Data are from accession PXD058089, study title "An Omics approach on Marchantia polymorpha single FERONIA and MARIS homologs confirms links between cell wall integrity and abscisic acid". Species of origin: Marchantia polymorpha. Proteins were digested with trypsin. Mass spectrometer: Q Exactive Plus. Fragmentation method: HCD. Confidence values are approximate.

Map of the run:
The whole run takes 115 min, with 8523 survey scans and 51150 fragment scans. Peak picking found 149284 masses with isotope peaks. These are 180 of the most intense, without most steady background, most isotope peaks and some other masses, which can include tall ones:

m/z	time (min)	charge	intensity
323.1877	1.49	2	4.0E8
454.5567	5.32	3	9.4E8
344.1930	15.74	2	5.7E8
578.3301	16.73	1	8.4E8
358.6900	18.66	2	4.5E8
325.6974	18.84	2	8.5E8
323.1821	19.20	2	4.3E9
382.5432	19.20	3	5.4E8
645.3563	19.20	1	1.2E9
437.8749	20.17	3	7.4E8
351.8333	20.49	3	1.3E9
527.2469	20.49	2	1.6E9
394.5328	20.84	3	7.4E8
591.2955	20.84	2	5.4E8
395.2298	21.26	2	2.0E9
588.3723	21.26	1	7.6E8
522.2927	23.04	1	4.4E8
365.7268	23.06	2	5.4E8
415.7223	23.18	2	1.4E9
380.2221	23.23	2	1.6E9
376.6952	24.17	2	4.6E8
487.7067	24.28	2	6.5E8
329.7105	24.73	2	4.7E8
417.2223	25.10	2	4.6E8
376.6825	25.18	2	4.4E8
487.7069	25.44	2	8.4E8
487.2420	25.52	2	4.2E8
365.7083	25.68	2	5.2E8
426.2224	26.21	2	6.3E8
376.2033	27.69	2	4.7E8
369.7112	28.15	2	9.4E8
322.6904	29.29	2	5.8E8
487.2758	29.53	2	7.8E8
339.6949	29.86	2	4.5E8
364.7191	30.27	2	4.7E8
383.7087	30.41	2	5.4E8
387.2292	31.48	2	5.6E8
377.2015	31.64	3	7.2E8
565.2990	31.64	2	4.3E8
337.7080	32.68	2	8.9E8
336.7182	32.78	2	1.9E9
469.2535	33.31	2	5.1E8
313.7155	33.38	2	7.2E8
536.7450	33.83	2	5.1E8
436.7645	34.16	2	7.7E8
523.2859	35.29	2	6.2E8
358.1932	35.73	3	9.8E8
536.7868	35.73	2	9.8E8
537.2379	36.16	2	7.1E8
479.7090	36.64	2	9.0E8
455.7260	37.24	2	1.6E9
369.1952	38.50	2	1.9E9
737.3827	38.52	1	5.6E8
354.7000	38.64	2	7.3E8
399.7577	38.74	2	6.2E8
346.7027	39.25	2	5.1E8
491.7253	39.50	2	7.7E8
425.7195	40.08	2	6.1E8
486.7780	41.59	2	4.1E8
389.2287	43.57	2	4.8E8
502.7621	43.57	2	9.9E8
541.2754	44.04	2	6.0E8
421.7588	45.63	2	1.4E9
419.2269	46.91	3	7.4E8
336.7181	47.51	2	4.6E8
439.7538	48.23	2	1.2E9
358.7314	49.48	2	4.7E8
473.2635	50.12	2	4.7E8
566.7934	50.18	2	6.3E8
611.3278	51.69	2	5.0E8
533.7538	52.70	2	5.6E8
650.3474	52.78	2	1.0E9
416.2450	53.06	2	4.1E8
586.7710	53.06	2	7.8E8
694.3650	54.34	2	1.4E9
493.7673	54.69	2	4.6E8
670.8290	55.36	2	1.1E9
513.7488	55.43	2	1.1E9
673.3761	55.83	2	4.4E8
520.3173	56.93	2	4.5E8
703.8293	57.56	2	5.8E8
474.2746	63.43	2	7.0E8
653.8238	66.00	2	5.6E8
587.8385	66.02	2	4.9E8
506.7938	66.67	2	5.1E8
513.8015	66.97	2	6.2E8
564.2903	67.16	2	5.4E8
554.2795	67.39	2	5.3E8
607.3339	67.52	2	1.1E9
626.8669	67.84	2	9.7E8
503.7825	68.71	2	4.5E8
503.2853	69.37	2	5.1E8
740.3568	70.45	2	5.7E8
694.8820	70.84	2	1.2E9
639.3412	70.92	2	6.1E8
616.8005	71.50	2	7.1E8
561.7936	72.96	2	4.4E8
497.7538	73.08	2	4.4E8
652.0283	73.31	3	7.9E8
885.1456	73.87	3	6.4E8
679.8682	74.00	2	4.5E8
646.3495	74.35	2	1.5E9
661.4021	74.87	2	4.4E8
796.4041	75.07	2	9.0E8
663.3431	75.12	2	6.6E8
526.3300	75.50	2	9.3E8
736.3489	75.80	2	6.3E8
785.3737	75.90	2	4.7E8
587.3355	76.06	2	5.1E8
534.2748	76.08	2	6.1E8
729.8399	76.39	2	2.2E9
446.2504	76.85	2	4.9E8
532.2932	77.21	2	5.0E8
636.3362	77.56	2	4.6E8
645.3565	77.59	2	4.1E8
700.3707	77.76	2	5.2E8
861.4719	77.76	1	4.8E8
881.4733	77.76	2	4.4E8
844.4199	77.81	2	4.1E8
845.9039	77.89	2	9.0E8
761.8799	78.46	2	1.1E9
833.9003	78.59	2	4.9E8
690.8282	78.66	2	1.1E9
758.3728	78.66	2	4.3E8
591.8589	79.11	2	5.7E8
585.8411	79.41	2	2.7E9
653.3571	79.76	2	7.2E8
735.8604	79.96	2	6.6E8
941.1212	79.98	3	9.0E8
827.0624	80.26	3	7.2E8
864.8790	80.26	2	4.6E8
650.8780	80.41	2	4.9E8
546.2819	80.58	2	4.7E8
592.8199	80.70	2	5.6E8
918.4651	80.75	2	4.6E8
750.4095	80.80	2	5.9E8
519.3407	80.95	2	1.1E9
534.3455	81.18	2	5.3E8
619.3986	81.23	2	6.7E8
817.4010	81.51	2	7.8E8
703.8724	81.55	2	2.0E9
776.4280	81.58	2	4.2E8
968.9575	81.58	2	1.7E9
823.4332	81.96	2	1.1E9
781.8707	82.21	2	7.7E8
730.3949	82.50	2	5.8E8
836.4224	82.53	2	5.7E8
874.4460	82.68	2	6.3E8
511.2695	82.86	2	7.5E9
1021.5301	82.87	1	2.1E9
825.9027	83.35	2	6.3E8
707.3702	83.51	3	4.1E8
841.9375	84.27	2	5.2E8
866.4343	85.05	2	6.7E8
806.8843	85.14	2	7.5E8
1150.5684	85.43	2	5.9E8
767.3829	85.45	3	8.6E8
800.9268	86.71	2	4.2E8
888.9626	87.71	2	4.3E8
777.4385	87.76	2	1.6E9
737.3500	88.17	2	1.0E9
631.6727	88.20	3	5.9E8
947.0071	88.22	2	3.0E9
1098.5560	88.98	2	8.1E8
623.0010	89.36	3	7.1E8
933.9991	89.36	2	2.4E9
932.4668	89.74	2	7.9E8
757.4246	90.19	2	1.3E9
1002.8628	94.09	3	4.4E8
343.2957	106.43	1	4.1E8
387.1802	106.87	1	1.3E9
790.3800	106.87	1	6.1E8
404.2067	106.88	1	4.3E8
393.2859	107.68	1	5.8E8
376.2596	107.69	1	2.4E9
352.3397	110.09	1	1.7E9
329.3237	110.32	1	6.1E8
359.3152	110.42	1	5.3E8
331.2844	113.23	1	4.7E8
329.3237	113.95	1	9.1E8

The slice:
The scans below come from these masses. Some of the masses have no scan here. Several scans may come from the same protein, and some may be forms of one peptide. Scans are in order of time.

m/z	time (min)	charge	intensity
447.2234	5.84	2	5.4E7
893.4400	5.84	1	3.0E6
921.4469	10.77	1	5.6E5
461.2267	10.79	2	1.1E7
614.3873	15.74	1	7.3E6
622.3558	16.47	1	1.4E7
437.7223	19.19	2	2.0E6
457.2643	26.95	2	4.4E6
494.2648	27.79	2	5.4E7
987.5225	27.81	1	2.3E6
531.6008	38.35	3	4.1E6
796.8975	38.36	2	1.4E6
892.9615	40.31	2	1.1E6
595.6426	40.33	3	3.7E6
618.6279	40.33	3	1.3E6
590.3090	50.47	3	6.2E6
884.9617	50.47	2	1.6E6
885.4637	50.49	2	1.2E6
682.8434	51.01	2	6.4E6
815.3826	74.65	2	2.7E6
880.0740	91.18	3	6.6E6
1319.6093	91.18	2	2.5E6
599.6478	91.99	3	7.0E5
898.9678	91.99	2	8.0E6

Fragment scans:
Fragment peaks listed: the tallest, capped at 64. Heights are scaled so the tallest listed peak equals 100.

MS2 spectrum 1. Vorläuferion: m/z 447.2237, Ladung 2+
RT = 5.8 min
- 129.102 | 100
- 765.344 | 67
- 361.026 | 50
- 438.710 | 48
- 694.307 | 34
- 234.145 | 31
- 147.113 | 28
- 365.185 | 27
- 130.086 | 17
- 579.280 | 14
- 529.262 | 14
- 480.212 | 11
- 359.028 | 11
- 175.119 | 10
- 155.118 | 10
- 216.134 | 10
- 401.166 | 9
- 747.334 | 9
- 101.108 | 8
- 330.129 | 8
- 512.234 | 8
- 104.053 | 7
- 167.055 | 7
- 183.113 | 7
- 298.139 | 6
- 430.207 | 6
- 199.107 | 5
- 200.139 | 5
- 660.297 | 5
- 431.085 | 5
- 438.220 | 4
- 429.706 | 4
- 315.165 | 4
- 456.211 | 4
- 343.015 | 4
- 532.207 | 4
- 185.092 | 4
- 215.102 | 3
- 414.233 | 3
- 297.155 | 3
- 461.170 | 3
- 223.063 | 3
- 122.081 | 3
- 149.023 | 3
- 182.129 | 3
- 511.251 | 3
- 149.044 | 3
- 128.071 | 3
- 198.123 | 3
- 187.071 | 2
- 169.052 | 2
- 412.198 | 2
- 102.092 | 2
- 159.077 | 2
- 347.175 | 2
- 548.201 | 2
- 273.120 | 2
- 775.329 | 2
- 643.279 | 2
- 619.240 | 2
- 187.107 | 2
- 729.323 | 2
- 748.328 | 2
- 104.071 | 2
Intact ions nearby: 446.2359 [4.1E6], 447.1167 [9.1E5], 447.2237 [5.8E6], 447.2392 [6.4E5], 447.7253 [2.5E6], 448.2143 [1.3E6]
What each peak is:
129.102  y1-H2O
765.344  y7
438.710  prec-NH3++
694.307  y6
234.145  y2
147.113  y1
365.185  y3
130.086  y1-NH3
579.280  y5
529.262  b5
480.212  y4
216.134  y2-H2O
401.166  int ADVD
747.334  b7
101.108  a1
330.129  int DVD
512.234  b5-NH3
104.053  Imm-M
183.113  b2-NH3
298.139  b3-NH3
199.107  b4-NH3++
200.139  b2
660.297  b6
438.220  prec-H2O++
315.165  b3
215.102  int DV
414.233  b4
297.155  b3-H2O
461.170  int DVDM
182.129  b2-H2O
511.251  b5-H2O
187.071  int AD
159.077  int AD-CO
347.175  y3-H2O
643.279  b6-NH3
187.107  int DV-CO
729.323  b7-H2O
Top hit: KADVDMSK (0.99)
Source protein: 40S ribosomal protein S18 (AXG93_3884s1150, A0A176W9K1)

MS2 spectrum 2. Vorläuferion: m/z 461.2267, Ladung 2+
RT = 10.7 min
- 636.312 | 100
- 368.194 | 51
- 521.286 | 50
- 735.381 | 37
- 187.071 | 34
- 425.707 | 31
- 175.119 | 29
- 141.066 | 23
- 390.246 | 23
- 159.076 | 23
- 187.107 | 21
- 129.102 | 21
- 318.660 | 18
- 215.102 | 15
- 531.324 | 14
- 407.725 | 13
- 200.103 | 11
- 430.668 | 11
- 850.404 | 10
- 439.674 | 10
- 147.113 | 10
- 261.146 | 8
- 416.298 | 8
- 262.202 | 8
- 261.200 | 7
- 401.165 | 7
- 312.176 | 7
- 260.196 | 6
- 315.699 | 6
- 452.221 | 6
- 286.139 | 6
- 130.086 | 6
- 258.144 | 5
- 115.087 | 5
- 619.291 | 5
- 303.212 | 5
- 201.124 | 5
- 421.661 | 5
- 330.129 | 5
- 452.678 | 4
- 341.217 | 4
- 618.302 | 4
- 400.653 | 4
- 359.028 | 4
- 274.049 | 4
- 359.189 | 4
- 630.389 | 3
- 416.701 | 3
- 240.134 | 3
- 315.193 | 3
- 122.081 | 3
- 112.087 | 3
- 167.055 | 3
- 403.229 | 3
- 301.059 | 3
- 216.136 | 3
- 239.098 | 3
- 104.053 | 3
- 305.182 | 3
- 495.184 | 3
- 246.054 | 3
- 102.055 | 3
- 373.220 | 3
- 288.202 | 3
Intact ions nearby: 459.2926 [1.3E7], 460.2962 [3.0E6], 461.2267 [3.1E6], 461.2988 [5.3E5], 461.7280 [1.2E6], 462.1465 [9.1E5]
What each peak is:
636.312  y5
368.194  y6++
521.286  y4
735.381  y6
187.071  b2
425.707  y7++
175.119  y1
390.246  y3
159.076  a2
187.107  int DV-CO
318.660  y5++
215.102  int DV
850.404  y7
261.146  y4++
401.165  b4
452.221  prec-H2O++
286.139  b3
258.144  a3
619.291  y5-NH3
303.212  y2
330.129  int DVD
618.302  y5-H2O
359.189  y6-H2O++
416.701  y7-H2O++
112.087  Imm-R-NH3
104.053  Imm-M
373.220  y3-NH3
Top hit: ADVDMSKR (0.99)
Source protein: 40S ribosomal protein S18 (AXG93_3884s1150, A0A176W9K1)

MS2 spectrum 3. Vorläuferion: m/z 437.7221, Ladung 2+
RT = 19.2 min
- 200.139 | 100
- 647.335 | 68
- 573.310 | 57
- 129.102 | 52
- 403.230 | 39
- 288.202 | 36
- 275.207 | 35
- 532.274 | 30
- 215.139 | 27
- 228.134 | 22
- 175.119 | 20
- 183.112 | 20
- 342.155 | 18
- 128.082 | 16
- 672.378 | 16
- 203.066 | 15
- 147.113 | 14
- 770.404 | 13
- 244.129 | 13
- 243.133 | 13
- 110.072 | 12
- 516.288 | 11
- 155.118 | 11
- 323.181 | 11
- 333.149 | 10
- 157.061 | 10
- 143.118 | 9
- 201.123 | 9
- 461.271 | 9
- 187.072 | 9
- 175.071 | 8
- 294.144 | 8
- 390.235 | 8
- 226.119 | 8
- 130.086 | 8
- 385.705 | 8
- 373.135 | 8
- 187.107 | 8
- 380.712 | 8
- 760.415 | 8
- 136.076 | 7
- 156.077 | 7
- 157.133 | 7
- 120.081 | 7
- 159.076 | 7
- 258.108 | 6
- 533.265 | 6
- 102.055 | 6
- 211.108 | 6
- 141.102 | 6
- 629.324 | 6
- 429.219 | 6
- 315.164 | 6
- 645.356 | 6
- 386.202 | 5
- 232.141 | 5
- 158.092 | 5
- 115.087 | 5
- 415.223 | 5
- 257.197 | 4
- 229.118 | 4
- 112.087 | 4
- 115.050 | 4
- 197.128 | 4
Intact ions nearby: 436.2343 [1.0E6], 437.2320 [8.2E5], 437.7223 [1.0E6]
What each peak is:
573.310  y6
175.119  y1
672.378  y7
203.066  b2
516.288  y5
175.071  a2
232.141  y2
158.092  y1-NH3
112.087  Imm-R-NH3
Top hit: SDVGGNIGR (0.90)
Source protein: Glycolipid transfer protein domain-containing protein (MARPO_0109s0041, A0A2R6WCN2)

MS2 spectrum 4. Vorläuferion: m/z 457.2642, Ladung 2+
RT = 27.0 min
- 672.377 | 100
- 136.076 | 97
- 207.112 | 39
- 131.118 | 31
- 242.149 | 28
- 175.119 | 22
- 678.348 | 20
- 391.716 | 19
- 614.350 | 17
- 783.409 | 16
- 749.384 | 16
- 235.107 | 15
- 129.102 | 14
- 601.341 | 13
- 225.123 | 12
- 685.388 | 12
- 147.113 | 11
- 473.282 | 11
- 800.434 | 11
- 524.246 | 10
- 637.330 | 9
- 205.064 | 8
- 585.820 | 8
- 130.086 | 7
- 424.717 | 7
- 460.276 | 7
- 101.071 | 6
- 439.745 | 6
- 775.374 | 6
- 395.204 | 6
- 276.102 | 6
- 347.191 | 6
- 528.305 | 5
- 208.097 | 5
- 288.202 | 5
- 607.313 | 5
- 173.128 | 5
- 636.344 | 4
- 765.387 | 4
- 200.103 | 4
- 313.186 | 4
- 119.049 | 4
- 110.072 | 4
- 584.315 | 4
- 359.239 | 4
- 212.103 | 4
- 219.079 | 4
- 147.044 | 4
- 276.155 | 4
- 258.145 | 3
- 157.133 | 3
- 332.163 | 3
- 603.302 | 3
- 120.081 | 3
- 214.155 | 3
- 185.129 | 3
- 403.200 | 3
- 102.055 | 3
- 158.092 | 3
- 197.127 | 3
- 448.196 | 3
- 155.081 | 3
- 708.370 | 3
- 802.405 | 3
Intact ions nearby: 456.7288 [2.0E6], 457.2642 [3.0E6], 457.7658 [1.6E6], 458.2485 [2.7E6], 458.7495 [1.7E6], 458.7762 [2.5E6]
What each peak is:
672.377  y6
242.149  b2
175.119  y1
783.409  y7-NH3
601.341  y5
225.123  b2-NH3
473.282  y4
800.434  y7
101.071  Imm-Q
288.202  y2
313.186  b3
584.315  y5-NH3
359.239  y3
214.155  a2
158.092  y1-NH3
Top hit: LQAQNALR (0.99)
Source protein: J domain-containing protein (AXG93_4085s1200, A0A176WHG8)

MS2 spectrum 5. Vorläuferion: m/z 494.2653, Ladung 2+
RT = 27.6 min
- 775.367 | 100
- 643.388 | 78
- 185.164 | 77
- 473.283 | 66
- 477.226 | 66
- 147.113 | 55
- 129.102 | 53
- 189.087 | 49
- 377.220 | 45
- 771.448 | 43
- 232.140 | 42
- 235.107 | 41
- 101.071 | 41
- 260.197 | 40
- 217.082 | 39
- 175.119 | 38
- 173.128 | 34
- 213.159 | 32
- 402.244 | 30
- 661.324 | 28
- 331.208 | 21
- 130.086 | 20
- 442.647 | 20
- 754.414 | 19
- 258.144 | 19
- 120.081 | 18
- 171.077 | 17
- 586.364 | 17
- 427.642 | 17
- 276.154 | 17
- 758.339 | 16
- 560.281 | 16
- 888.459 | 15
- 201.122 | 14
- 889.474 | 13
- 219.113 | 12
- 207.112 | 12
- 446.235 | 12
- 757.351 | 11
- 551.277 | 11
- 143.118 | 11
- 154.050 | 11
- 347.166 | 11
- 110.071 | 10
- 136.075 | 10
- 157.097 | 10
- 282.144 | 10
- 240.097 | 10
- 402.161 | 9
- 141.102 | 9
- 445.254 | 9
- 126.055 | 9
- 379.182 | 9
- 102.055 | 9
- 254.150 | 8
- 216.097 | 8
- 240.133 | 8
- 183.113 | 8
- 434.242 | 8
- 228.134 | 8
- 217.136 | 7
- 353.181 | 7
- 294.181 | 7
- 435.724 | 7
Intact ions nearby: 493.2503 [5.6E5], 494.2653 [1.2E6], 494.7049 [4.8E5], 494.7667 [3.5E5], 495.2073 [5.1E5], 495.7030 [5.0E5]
What each peak is:
775.367  y7
185.164  a2
232.140  y2
175.119  y1
213.159  b2
661.324  y6
758.339  y7-NH3
560.281  y5
888.459  y8
446.235  y4
757.351  y7-H2O
347.166  y3
379.182  y7-H2O++
435.724  y8-H2O++
Top hit: VLNTNVDGR (0.99)
Source protein: 40S ribosomal protein S18 (AXG93_3884s1150, A0A176W9K1)

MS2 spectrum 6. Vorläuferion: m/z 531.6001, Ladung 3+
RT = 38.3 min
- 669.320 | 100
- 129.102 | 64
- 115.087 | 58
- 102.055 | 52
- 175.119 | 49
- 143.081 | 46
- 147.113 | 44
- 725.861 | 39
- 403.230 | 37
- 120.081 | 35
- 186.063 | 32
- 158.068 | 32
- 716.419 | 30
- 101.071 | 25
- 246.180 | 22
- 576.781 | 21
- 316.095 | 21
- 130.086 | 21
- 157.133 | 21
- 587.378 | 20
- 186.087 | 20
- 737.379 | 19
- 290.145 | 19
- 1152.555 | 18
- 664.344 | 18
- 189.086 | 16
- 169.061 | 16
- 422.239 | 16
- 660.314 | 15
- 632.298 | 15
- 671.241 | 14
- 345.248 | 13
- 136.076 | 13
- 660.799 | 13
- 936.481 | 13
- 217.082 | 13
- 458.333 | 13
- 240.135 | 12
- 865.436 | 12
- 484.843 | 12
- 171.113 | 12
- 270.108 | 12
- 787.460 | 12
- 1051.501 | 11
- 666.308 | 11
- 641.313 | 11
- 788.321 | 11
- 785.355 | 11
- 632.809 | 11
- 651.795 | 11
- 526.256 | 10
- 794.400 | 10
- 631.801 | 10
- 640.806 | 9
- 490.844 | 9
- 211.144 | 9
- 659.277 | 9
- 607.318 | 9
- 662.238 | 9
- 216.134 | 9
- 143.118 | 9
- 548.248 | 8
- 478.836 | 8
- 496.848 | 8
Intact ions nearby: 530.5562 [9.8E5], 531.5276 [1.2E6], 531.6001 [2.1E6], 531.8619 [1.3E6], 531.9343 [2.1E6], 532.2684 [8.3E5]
What each peak is:
669.320  y12++
129.102  y1-H2O
115.087  a2
102.055  Imm-E
143.081  b2
147.113  y1
725.861  y13++
120.081  Imm-F
101.071  Imm-Q
576.781  y10++
130.086  y1-NH3
186.087  int GQ
1152.555  y10
189.086  int TD-CO
422.239  y3
660.314  y12-H2O++
632.298  y11-NH3++
660.799  y12-NH3++
936.481  y8
217.082  int TD
865.436  y7
171.113  int LG
1051.501  y9
666.308  y5
641.313  y11++ isotope
526.256  y9++
794.400  y6
631.801  y11-H2O++
640.806  y11++
143.118  int LG-CO
Top hit: AALGQTDAAKEDFQK (0.99)
Source protein: peptidylprolyl isomerase (Mp_7g09270, A0AAF6BXQ2)

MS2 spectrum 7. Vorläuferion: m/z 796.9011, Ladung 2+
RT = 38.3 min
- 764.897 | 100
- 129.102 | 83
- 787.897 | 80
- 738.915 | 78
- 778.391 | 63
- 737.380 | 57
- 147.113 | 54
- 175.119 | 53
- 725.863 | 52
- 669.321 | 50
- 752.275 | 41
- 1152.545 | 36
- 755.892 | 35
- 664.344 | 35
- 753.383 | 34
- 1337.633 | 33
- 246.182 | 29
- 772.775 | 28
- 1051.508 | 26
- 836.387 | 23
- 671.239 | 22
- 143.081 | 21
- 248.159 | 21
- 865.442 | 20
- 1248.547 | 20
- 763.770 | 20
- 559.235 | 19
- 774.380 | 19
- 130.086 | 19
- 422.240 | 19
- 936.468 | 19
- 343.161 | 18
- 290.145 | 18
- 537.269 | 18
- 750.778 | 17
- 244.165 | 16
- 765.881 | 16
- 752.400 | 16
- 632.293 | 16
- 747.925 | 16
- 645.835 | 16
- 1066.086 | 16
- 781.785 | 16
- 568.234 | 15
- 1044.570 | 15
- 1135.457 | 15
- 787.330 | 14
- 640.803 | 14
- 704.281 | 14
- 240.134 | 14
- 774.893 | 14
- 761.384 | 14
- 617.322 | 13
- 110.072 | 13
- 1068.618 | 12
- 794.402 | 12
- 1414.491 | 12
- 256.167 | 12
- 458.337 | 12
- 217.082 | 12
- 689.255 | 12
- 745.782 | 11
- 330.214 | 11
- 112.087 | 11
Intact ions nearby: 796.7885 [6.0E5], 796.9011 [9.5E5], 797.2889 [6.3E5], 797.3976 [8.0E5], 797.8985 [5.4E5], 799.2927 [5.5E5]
The same neutral mass as scan 6, in a different charge state and at about the same time. Shared peaks include that scan's y6, y7, y8, y9, y10, y11++, y12++ and y13++.
What each peak is:
129.102  y1-H2O
787.897  prec-H2O++
147.113  y1
725.863  y13++
669.321  y12++
1152.545  y10
1337.633  y12
1051.508  y9
143.081  b2
865.442  y7
130.086  y1-NH3
422.240  y3
936.468  y8
537.269  y4
632.293  y11-NH3++
640.803  y11++
761.384  y14++
794.402  y6
256.167  b3
Top hit: AALGQTDAAKEDFQK (0.99)
Source protein: peptidylprolyl isomerase (Mp_7g09270, A0AAF6BXQ2)

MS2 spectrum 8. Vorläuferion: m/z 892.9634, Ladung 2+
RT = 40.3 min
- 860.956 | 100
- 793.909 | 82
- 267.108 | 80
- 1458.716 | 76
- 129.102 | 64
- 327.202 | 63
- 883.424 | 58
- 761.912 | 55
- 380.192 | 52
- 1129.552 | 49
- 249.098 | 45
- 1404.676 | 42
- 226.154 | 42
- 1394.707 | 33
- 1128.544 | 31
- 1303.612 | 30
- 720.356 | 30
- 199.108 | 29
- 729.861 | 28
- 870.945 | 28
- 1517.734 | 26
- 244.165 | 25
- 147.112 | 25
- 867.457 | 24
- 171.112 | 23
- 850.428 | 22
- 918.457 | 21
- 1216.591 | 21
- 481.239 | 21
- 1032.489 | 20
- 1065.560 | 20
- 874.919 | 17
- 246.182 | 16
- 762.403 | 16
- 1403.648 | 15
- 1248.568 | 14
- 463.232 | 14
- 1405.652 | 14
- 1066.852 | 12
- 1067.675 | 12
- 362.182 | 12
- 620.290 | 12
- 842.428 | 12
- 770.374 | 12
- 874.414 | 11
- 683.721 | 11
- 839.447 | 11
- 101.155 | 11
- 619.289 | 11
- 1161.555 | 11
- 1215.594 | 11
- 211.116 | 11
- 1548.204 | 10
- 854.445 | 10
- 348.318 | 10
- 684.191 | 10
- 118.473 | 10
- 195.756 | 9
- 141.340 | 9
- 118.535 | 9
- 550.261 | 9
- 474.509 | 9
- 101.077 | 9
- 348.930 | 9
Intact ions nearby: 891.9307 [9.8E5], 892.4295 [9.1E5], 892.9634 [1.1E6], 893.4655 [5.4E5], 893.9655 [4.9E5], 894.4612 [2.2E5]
What each peak is:
860.956  prec-CH4SO++
793.909  y14++
1458.716  y13
129.102  y1-H2O
327.202  b3
761.912  y14-CH4SO++
1394.707  y13-CH4SO
720.356  y6
199.108  b2
729.861  y13++
147.112  y1
867.457  b8
171.112  a2
850.428  b8-NH3
918.457  y8
1032.489  y9
1065.560  b10
246.182  y2
1248.568  y11
842.428  y15++
770.374  b14++
1161.555  y10
Top hit: TPKPLSENPTPM(ox)ETVK (0.90)
Source protein: Uncharacterized protein (AXG93_3017s1510, A0A176WGM4)

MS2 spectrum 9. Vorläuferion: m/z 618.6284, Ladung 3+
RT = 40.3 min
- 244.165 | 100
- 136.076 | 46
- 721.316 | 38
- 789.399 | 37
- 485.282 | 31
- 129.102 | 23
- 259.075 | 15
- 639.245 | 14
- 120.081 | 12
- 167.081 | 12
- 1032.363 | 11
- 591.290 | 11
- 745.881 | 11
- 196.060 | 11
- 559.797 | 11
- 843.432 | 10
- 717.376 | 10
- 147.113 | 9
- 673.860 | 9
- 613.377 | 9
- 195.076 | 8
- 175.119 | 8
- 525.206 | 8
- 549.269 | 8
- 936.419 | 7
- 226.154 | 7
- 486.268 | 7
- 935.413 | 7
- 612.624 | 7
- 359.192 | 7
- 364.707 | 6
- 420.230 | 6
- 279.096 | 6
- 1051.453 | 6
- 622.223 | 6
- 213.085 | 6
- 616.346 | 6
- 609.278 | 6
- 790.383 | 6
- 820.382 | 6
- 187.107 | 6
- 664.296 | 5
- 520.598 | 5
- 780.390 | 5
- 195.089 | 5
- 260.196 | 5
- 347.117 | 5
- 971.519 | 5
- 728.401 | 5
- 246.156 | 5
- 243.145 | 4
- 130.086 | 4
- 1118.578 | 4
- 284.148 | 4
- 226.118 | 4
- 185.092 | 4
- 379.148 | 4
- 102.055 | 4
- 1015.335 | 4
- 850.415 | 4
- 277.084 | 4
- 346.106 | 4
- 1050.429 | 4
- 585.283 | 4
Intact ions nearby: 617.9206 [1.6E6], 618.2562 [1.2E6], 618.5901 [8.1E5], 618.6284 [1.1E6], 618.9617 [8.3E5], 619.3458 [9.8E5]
What each peak is:
789.399  y14++
485.282  y4
259.075  b2-H2O
120.081  Imm-F
745.881  y13++
559.797  y9++
843.432  y7
717.376  y12++
673.860  y11++
613.377  y5
175.119  y1
486.268  y8++
612.624  prec-H2O+++
364.707  y6++
213.085  b2-CH4SO
616.346  y10++
780.390  y14-H2O++
347.117  int SGSD
971.519  y8
728.401  y6
243.145  y4++
1118.578  y9
102.055  a1
277.084  b2
346.106  b3-H2O
Top hit: EM(ox)SGSDIFKDDKPVNR (0.99)
Source protein: DUF4057 domain-containing protein (Mp_1g05870, A0AAF6ALY6)

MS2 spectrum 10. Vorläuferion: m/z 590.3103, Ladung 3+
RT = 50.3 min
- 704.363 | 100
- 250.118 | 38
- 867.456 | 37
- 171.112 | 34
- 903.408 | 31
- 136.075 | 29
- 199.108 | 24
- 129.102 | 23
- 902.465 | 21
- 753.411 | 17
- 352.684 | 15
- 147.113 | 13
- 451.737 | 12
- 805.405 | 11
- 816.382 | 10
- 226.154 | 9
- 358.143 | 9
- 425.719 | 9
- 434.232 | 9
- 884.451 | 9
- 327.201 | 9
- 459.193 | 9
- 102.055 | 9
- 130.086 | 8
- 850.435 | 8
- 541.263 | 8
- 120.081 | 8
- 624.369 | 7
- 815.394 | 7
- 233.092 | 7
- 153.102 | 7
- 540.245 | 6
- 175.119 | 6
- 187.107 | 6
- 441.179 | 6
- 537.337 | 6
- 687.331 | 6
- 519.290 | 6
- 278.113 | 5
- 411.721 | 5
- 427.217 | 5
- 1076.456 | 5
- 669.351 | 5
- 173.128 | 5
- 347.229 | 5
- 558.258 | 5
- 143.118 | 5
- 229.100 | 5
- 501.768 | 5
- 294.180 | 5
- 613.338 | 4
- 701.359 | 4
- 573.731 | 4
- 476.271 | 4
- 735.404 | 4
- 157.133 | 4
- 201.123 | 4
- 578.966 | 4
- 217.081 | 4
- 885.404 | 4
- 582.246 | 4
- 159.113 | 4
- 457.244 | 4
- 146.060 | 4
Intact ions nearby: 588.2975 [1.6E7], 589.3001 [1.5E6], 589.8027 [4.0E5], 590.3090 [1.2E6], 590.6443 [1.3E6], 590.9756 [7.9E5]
Against scan 8, the neutral mass is about 16.00 Da lighter. The peaks in common include scan 8's b2, b3, b8 and y1. Shifted by that mass: that scan's y6 to 704.363, y8 to 902.465.
What each peak is:
704.363  y6
867.456  b8
171.112  a2
199.108  b2
129.102  y1-H2O
902.465  y8
753.411  b7
352.684  y6++
147.113  y1
451.737  y8++
805.405  y7
226.154  int PK
358.143  int PME
425.719  b8-NH3++
434.232  b8++
884.451  y8-H2O
327.201  b3
459.193  int TPME
102.055  Imm-E
130.086  y1-NH3
850.435  b8-NH3
541.263  int PLSEN
624.369  b6
537.337  b5
687.331  y6-NH3
427.217  int PLSE
173.128  int LS-CO
347.229  y3
558.258  int PMETV
229.100  int PM
476.271  y4
735.404  b7-H2O
201.123  int LS
217.081  int SE
Top hit: TPKPLSENPTPMETVK (0.99)
Source protein: Uncharacterized protein (AXG93_3017s1510, A0A176WGM4)

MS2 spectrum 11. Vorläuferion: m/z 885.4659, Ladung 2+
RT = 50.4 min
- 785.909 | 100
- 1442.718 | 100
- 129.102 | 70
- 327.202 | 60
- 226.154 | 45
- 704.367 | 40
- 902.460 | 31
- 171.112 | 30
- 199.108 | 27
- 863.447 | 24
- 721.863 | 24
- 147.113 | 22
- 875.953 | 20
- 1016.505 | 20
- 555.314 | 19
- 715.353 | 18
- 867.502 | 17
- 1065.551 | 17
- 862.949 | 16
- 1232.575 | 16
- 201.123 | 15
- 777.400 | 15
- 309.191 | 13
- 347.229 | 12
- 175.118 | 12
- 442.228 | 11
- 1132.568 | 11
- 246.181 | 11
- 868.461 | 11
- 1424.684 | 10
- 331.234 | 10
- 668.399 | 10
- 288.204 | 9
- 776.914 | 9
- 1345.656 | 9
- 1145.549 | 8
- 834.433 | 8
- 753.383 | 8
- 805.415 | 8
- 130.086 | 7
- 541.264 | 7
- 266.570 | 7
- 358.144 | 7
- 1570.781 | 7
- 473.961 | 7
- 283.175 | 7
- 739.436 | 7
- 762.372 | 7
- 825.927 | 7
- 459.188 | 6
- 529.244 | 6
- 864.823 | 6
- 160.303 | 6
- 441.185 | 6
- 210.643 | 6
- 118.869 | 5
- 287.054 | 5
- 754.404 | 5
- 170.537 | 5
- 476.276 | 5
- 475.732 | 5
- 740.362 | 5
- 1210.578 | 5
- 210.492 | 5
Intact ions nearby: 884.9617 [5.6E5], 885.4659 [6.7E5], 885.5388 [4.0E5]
What each peak is:
785.909  y14++
1442.718  y13
129.102  y1-H2O
327.202  b3
226.154  int PK
704.367  y6
902.460  y8
171.112  a2
199.108  b2
721.863  y13++
147.113  y1
875.953  prec-H2O++
1016.505  y9
1065.551  b10
1232.575  y11
201.123  int LS
777.400  y14-NH3++
309.191  b3-H2O
347.229  y3
246.181  y2
776.914  y14-H2O++
1345.656  y12
1145.549  y10
834.433  y15++
805.415  y7
130.086  y1-NH3
541.264  int PLSEN
358.144  int PME
762.372  b14++
825.927  y15-NH3++
459.188  int TPME
476.276  y4
Top hit: TPKPLSENPTPMETVK at M+1 (0.99)
Source protein: Uncharacterized protein (AXG93_3017s1510, A0A176WGM4)

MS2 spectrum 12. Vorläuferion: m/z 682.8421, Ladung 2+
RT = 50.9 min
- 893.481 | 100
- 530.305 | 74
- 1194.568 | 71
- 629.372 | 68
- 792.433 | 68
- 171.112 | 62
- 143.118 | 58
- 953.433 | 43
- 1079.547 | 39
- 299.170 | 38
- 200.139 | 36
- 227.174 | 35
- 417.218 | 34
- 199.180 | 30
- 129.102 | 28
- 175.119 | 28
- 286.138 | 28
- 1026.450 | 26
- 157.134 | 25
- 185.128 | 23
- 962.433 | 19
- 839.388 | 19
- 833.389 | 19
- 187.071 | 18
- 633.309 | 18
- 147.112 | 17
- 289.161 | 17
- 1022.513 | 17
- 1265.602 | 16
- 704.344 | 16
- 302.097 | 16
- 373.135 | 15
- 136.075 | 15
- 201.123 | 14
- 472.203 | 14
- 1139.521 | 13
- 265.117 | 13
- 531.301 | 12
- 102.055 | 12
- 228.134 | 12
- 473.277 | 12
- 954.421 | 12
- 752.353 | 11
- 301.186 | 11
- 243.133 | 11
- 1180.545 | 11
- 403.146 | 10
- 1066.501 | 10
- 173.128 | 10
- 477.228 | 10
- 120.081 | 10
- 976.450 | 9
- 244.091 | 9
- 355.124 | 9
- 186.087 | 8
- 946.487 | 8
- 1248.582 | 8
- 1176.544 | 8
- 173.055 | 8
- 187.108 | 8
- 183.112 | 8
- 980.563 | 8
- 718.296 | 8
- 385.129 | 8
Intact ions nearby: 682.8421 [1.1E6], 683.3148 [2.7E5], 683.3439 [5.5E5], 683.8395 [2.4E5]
What each peak is:
893.481  y7
530.305  y4
1194.568  y10
629.372  y5
792.433  y6
171.112  b2
143.118  a2
1079.547  y9
417.218  y3
175.119  y1
286.138  b3
187.071  int AD
633.309  y11++
289.161  y2
1022.513  y8
1265.602  y11
302.097  int DGE
373.135  int ADGE
136.075  Imm-Y
472.203  b5
265.117  int TY
102.055  Imm-E
403.146  int DGET
244.091  int ADG
1248.582  y11-NH3
173.055  int DG
718.296  b7-H2O
Top hit: VADGETYVLQNR (0.99)
Source protein: Uncharacterized protein (AXG93_3017s1510, A0A176WGM4)

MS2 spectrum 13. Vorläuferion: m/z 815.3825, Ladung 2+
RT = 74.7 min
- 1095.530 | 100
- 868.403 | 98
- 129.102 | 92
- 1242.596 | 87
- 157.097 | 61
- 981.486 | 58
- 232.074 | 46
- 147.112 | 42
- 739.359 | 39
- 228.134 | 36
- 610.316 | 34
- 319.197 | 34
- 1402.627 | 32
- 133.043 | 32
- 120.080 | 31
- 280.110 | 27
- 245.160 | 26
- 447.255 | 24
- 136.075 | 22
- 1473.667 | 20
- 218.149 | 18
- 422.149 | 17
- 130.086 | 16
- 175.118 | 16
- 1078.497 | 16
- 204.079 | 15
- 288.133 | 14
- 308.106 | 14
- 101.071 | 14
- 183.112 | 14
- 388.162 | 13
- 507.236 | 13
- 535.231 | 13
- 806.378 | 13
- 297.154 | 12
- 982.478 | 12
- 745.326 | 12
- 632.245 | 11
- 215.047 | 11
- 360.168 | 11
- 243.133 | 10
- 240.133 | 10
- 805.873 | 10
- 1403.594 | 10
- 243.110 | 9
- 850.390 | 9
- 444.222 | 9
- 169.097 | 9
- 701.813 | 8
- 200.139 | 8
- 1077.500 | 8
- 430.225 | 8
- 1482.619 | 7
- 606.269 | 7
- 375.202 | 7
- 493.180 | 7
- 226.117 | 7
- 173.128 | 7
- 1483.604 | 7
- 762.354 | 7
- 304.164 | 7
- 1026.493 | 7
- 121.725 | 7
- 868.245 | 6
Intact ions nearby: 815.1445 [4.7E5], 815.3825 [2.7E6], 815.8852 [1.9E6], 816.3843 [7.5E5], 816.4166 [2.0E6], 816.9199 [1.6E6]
What each peak is:
1095.530  y9
868.403  y7
129.102  a2
1242.596  y10
157.097  b2
981.486  y8
232.074  int AC(cam)
147.112  y1
739.359  y6
228.134  b3
610.316  y5
319.197  y3
1402.627  y11
133.043  Imm-C(cam)
120.080  Imm-F
280.110  int C(cam)F-CO
447.255  y4
136.075  Imm-Y
1473.667  y12
218.149  y2
422.149  int C(cam)FN
130.086  y1-NH3
1078.497  y9-NH3
204.079  int AC(cam)-CO
308.106  int C(cam)F
101.071  Imm-Q
388.162  b4
507.236  a5
535.231  b5
806.378  prec-H2O++
745.326  b7-NH3
632.245  b6-NH3
360.168  a4
243.133  int LE
850.390  y7-H2O
701.813  y11++
200.139  a3
430.225  y4-NH3
375.202  int FNL
762.354  b7
Top hit: GVAC(cam)FNLEEYQTAK (0.99)
Source protein: Uncharacterized protein (AXG93_3017s1510, A0A176WGM4)

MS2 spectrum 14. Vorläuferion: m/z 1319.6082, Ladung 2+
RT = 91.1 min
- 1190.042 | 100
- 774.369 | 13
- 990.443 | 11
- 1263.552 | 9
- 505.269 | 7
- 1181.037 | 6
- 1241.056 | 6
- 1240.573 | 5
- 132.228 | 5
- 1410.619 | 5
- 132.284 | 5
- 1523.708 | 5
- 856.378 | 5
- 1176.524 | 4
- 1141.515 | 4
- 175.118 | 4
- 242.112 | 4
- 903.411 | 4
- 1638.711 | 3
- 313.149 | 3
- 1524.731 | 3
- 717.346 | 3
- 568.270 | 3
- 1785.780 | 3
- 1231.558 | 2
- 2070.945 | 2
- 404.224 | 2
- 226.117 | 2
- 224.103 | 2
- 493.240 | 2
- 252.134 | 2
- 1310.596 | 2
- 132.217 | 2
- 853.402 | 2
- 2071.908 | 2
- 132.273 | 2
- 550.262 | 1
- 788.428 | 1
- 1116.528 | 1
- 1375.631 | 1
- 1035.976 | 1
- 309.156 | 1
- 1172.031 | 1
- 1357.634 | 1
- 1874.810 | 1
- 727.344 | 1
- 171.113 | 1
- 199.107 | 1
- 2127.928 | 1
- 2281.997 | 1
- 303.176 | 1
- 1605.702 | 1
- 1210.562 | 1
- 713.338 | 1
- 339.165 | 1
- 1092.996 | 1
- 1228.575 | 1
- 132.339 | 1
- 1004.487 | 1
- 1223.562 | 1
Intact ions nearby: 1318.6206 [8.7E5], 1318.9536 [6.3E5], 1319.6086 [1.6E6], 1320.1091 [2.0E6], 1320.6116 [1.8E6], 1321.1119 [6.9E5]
What each peak is:
1190.042  y22++
774.369  y7
990.443  y9
1263.552  y11
505.269  y4
1181.037  y22-H2O++
1240.573  y23++
1410.619  y12
1523.708  y13
1176.524  y10
1141.515  y21++
175.118  y1
242.112  b3-H2O
903.411  y8
1638.711  y14
717.346  y6
568.270  b7
1785.780  y15
1231.558  y23-H2O++
2070.945  y18
404.224  y3
493.240  b6-H2O
252.134  int PPG
1310.596  prec-H2O++
853.402  b10
550.262  b7-H2O
1375.631  b14
1035.976  y18++
309.156  int PPGG
1357.634  b14-H2O
171.113  int TP-CO
199.107  int TP
2127.928  y19
2281.997  y21
303.176  y2
1210.562  b13-H2O
339.165  b4-H2O
1092.996  y20++
1228.575  b13
Top hit: GTTPPGGPSTFDLFSWSEGPDTTQR (0.99)
Source protein: DUF4057 domain-containing protein (Mp_1g05870, A0AAF6ALY6)

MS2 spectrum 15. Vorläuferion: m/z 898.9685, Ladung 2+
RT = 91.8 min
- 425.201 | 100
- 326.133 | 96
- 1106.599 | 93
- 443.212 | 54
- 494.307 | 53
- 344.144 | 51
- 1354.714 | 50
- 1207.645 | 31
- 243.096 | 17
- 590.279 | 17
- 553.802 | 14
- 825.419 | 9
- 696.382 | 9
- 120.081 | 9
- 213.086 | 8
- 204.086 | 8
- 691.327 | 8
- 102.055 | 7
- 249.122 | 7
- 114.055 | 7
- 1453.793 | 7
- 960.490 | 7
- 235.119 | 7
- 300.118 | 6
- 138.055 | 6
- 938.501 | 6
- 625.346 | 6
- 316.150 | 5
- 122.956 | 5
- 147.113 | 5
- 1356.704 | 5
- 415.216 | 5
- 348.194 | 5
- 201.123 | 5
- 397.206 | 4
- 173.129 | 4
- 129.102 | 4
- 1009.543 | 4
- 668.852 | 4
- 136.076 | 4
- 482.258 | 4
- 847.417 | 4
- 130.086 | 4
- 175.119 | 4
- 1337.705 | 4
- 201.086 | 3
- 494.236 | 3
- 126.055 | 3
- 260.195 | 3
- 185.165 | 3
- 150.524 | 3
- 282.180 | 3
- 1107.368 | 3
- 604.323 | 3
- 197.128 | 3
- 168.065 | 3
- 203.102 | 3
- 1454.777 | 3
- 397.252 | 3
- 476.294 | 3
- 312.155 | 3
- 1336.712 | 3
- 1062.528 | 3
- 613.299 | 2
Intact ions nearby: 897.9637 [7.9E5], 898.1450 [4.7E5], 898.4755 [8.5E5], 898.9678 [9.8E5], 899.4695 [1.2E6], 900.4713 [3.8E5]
What each peak is:
425.201  b4-H2O
326.133  b3-H2O
1106.599  y10
443.212  b4
494.307  y4
344.144  b3
1354.714  y12
1207.645  y11
243.096  b2
590.279  b5
553.802  y10++
825.419  y7
696.382  y6
120.081  Imm-F
691.327  b6
102.055  Imm-E
249.122  int FT
114.055  b1
1453.793  y13
235.119  int PH
938.501  y8
625.346  y5
316.150  a3
147.113  y1
415.216  a4
201.123  int TV
173.129  int TV-CO
129.102  y1-H2O
1009.543  y9
668.852  y12-H2O++
482.258  int PALEA
130.086  y1-NH3
1337.705  y12-H2O isotope
201.086  int EA
260.195  y2
282.180  int PAL
604.323  y11++
397.252  y3
476.294  y4-H2O
1336.712  y12-H2O
613.299  int PALEAM
Top hit: (ac)-AETVFTPALEAMPHIK (0.99)
Source protein: Glycolipid transfer protein domain-containing protein (MARPO_0109s0041, A0A2R6WCN2)

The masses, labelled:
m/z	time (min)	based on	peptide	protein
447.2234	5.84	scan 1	KADVDMSK	40S ribosomal protein S18 (A0A176W9K1)
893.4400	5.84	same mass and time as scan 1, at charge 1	KADVDMSK	40S ribosomal protein S18 (A0A176W9K1)
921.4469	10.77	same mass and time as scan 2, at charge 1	ADVDMSKR	40S ribosomal protein S18 (A0A176W9K1)
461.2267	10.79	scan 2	ADVDMSKR	40S ribosomal protein S18 (A0A176W9K1)
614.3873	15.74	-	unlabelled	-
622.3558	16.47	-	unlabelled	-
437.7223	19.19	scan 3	SDVGGNIGR	Glycolipid transfer protein domain-containing protein (A0A2R6WCN2)
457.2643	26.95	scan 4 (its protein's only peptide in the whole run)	LQAQNALR	J domain-containing protein (A0A176WHG8) (rests on one peptide)
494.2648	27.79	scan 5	VLNTNVDGR	40S ribosomal protein S18 (A0A176W9K1)
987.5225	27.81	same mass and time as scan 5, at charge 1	VLNTNVDGR	40S ribosomal protein S18 (A0A176W9K1)
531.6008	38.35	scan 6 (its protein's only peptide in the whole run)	AALGQTDAAKEDFQK	peptidylprolyl isomerase (A0AAF6BXQ2) (rests on one peptide)
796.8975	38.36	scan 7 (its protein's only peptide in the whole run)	AALGQTDAAKEDFQK	peptidylprolyl isomerase (A0AAF6BXQ2) (rests on one peptide)
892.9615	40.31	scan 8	TPKPLSENPTPM(ox)ETVK	Uncharacterized protein (A0A176WGM4)
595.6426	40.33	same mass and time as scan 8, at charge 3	TPKPLSENPTPM(ox)ETVK	Uncharacterized protein (A0A176WGM4)
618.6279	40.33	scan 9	EM(ox)SGSDIFKDDKPVNR	DUF4057 domain-containing protein (A0AAF6ALY6)
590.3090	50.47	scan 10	TPKPLSENPTPMETVK	Uncharacterized protein (A0A176WGM4)
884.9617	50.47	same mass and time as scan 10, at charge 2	TPKPLSENPTPMETVK	Uncharacterized protein (A0A176WGM4)
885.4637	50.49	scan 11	TPKPLSENPTPMETVK at M+1	Uncharacterized protein (A0A176WGM4)
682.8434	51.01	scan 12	VADGETYVLQNR	Uncharacterized protein (A0A176WGM4)
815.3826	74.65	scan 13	GVAC(cam)FNLEEYQTAK	Uncharacterized protein (A0A176WGM4)
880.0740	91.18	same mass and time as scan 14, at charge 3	GTTPPGGPSTFDLFSWSEGPDTTQR	DUF4057 domain-containing protein (A0AAF6ALY6)
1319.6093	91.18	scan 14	GTTPPGGPSTFDLFSWSEGPDTTQR	DUF4057 domain-containing protein (A0AAF6ALY6)
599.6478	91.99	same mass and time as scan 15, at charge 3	(ac)-AETVFTPALEAMPHIK	Glycolipid transfer protein domain-containing protein (A0A2R6WCN2)
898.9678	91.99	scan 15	(ac)-AETVFTPALEAMPHIK	Glycolipid transfer protein domain-containing protein (A0A2R6WCN2)

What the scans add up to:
- Scans 1, 2 and 5: 3 peptides of 40S ribosomal protein S18 (AXG93_3884s1150, A0A176W9K1). These scans cover residues 15-23 and 47-55 of its 152 residues.
- Scans 3 and 15: 2 peptides of Glycolipid transfer protein domain-containing protein (MARPO_0109s0041, A0A2R6WCN2). These scans cover residues 2-17 and 51-59 of its 201 residues.
- Scans 8, 10, 11, 12 and 13: 3 peptides of Uncharacterized protein (AXG93_3017s1510, A0A176WGM4). These scans cover residues 77-90, 131-146 and 221-232 of its 378 residues.
- Scans 9 and 14: 2 peptides of DUF4057 domain-containing protein (Mp_1g05870, A0AAF6ALY6). These scans cover residues 14-38 and 329-344 of its 363 residues.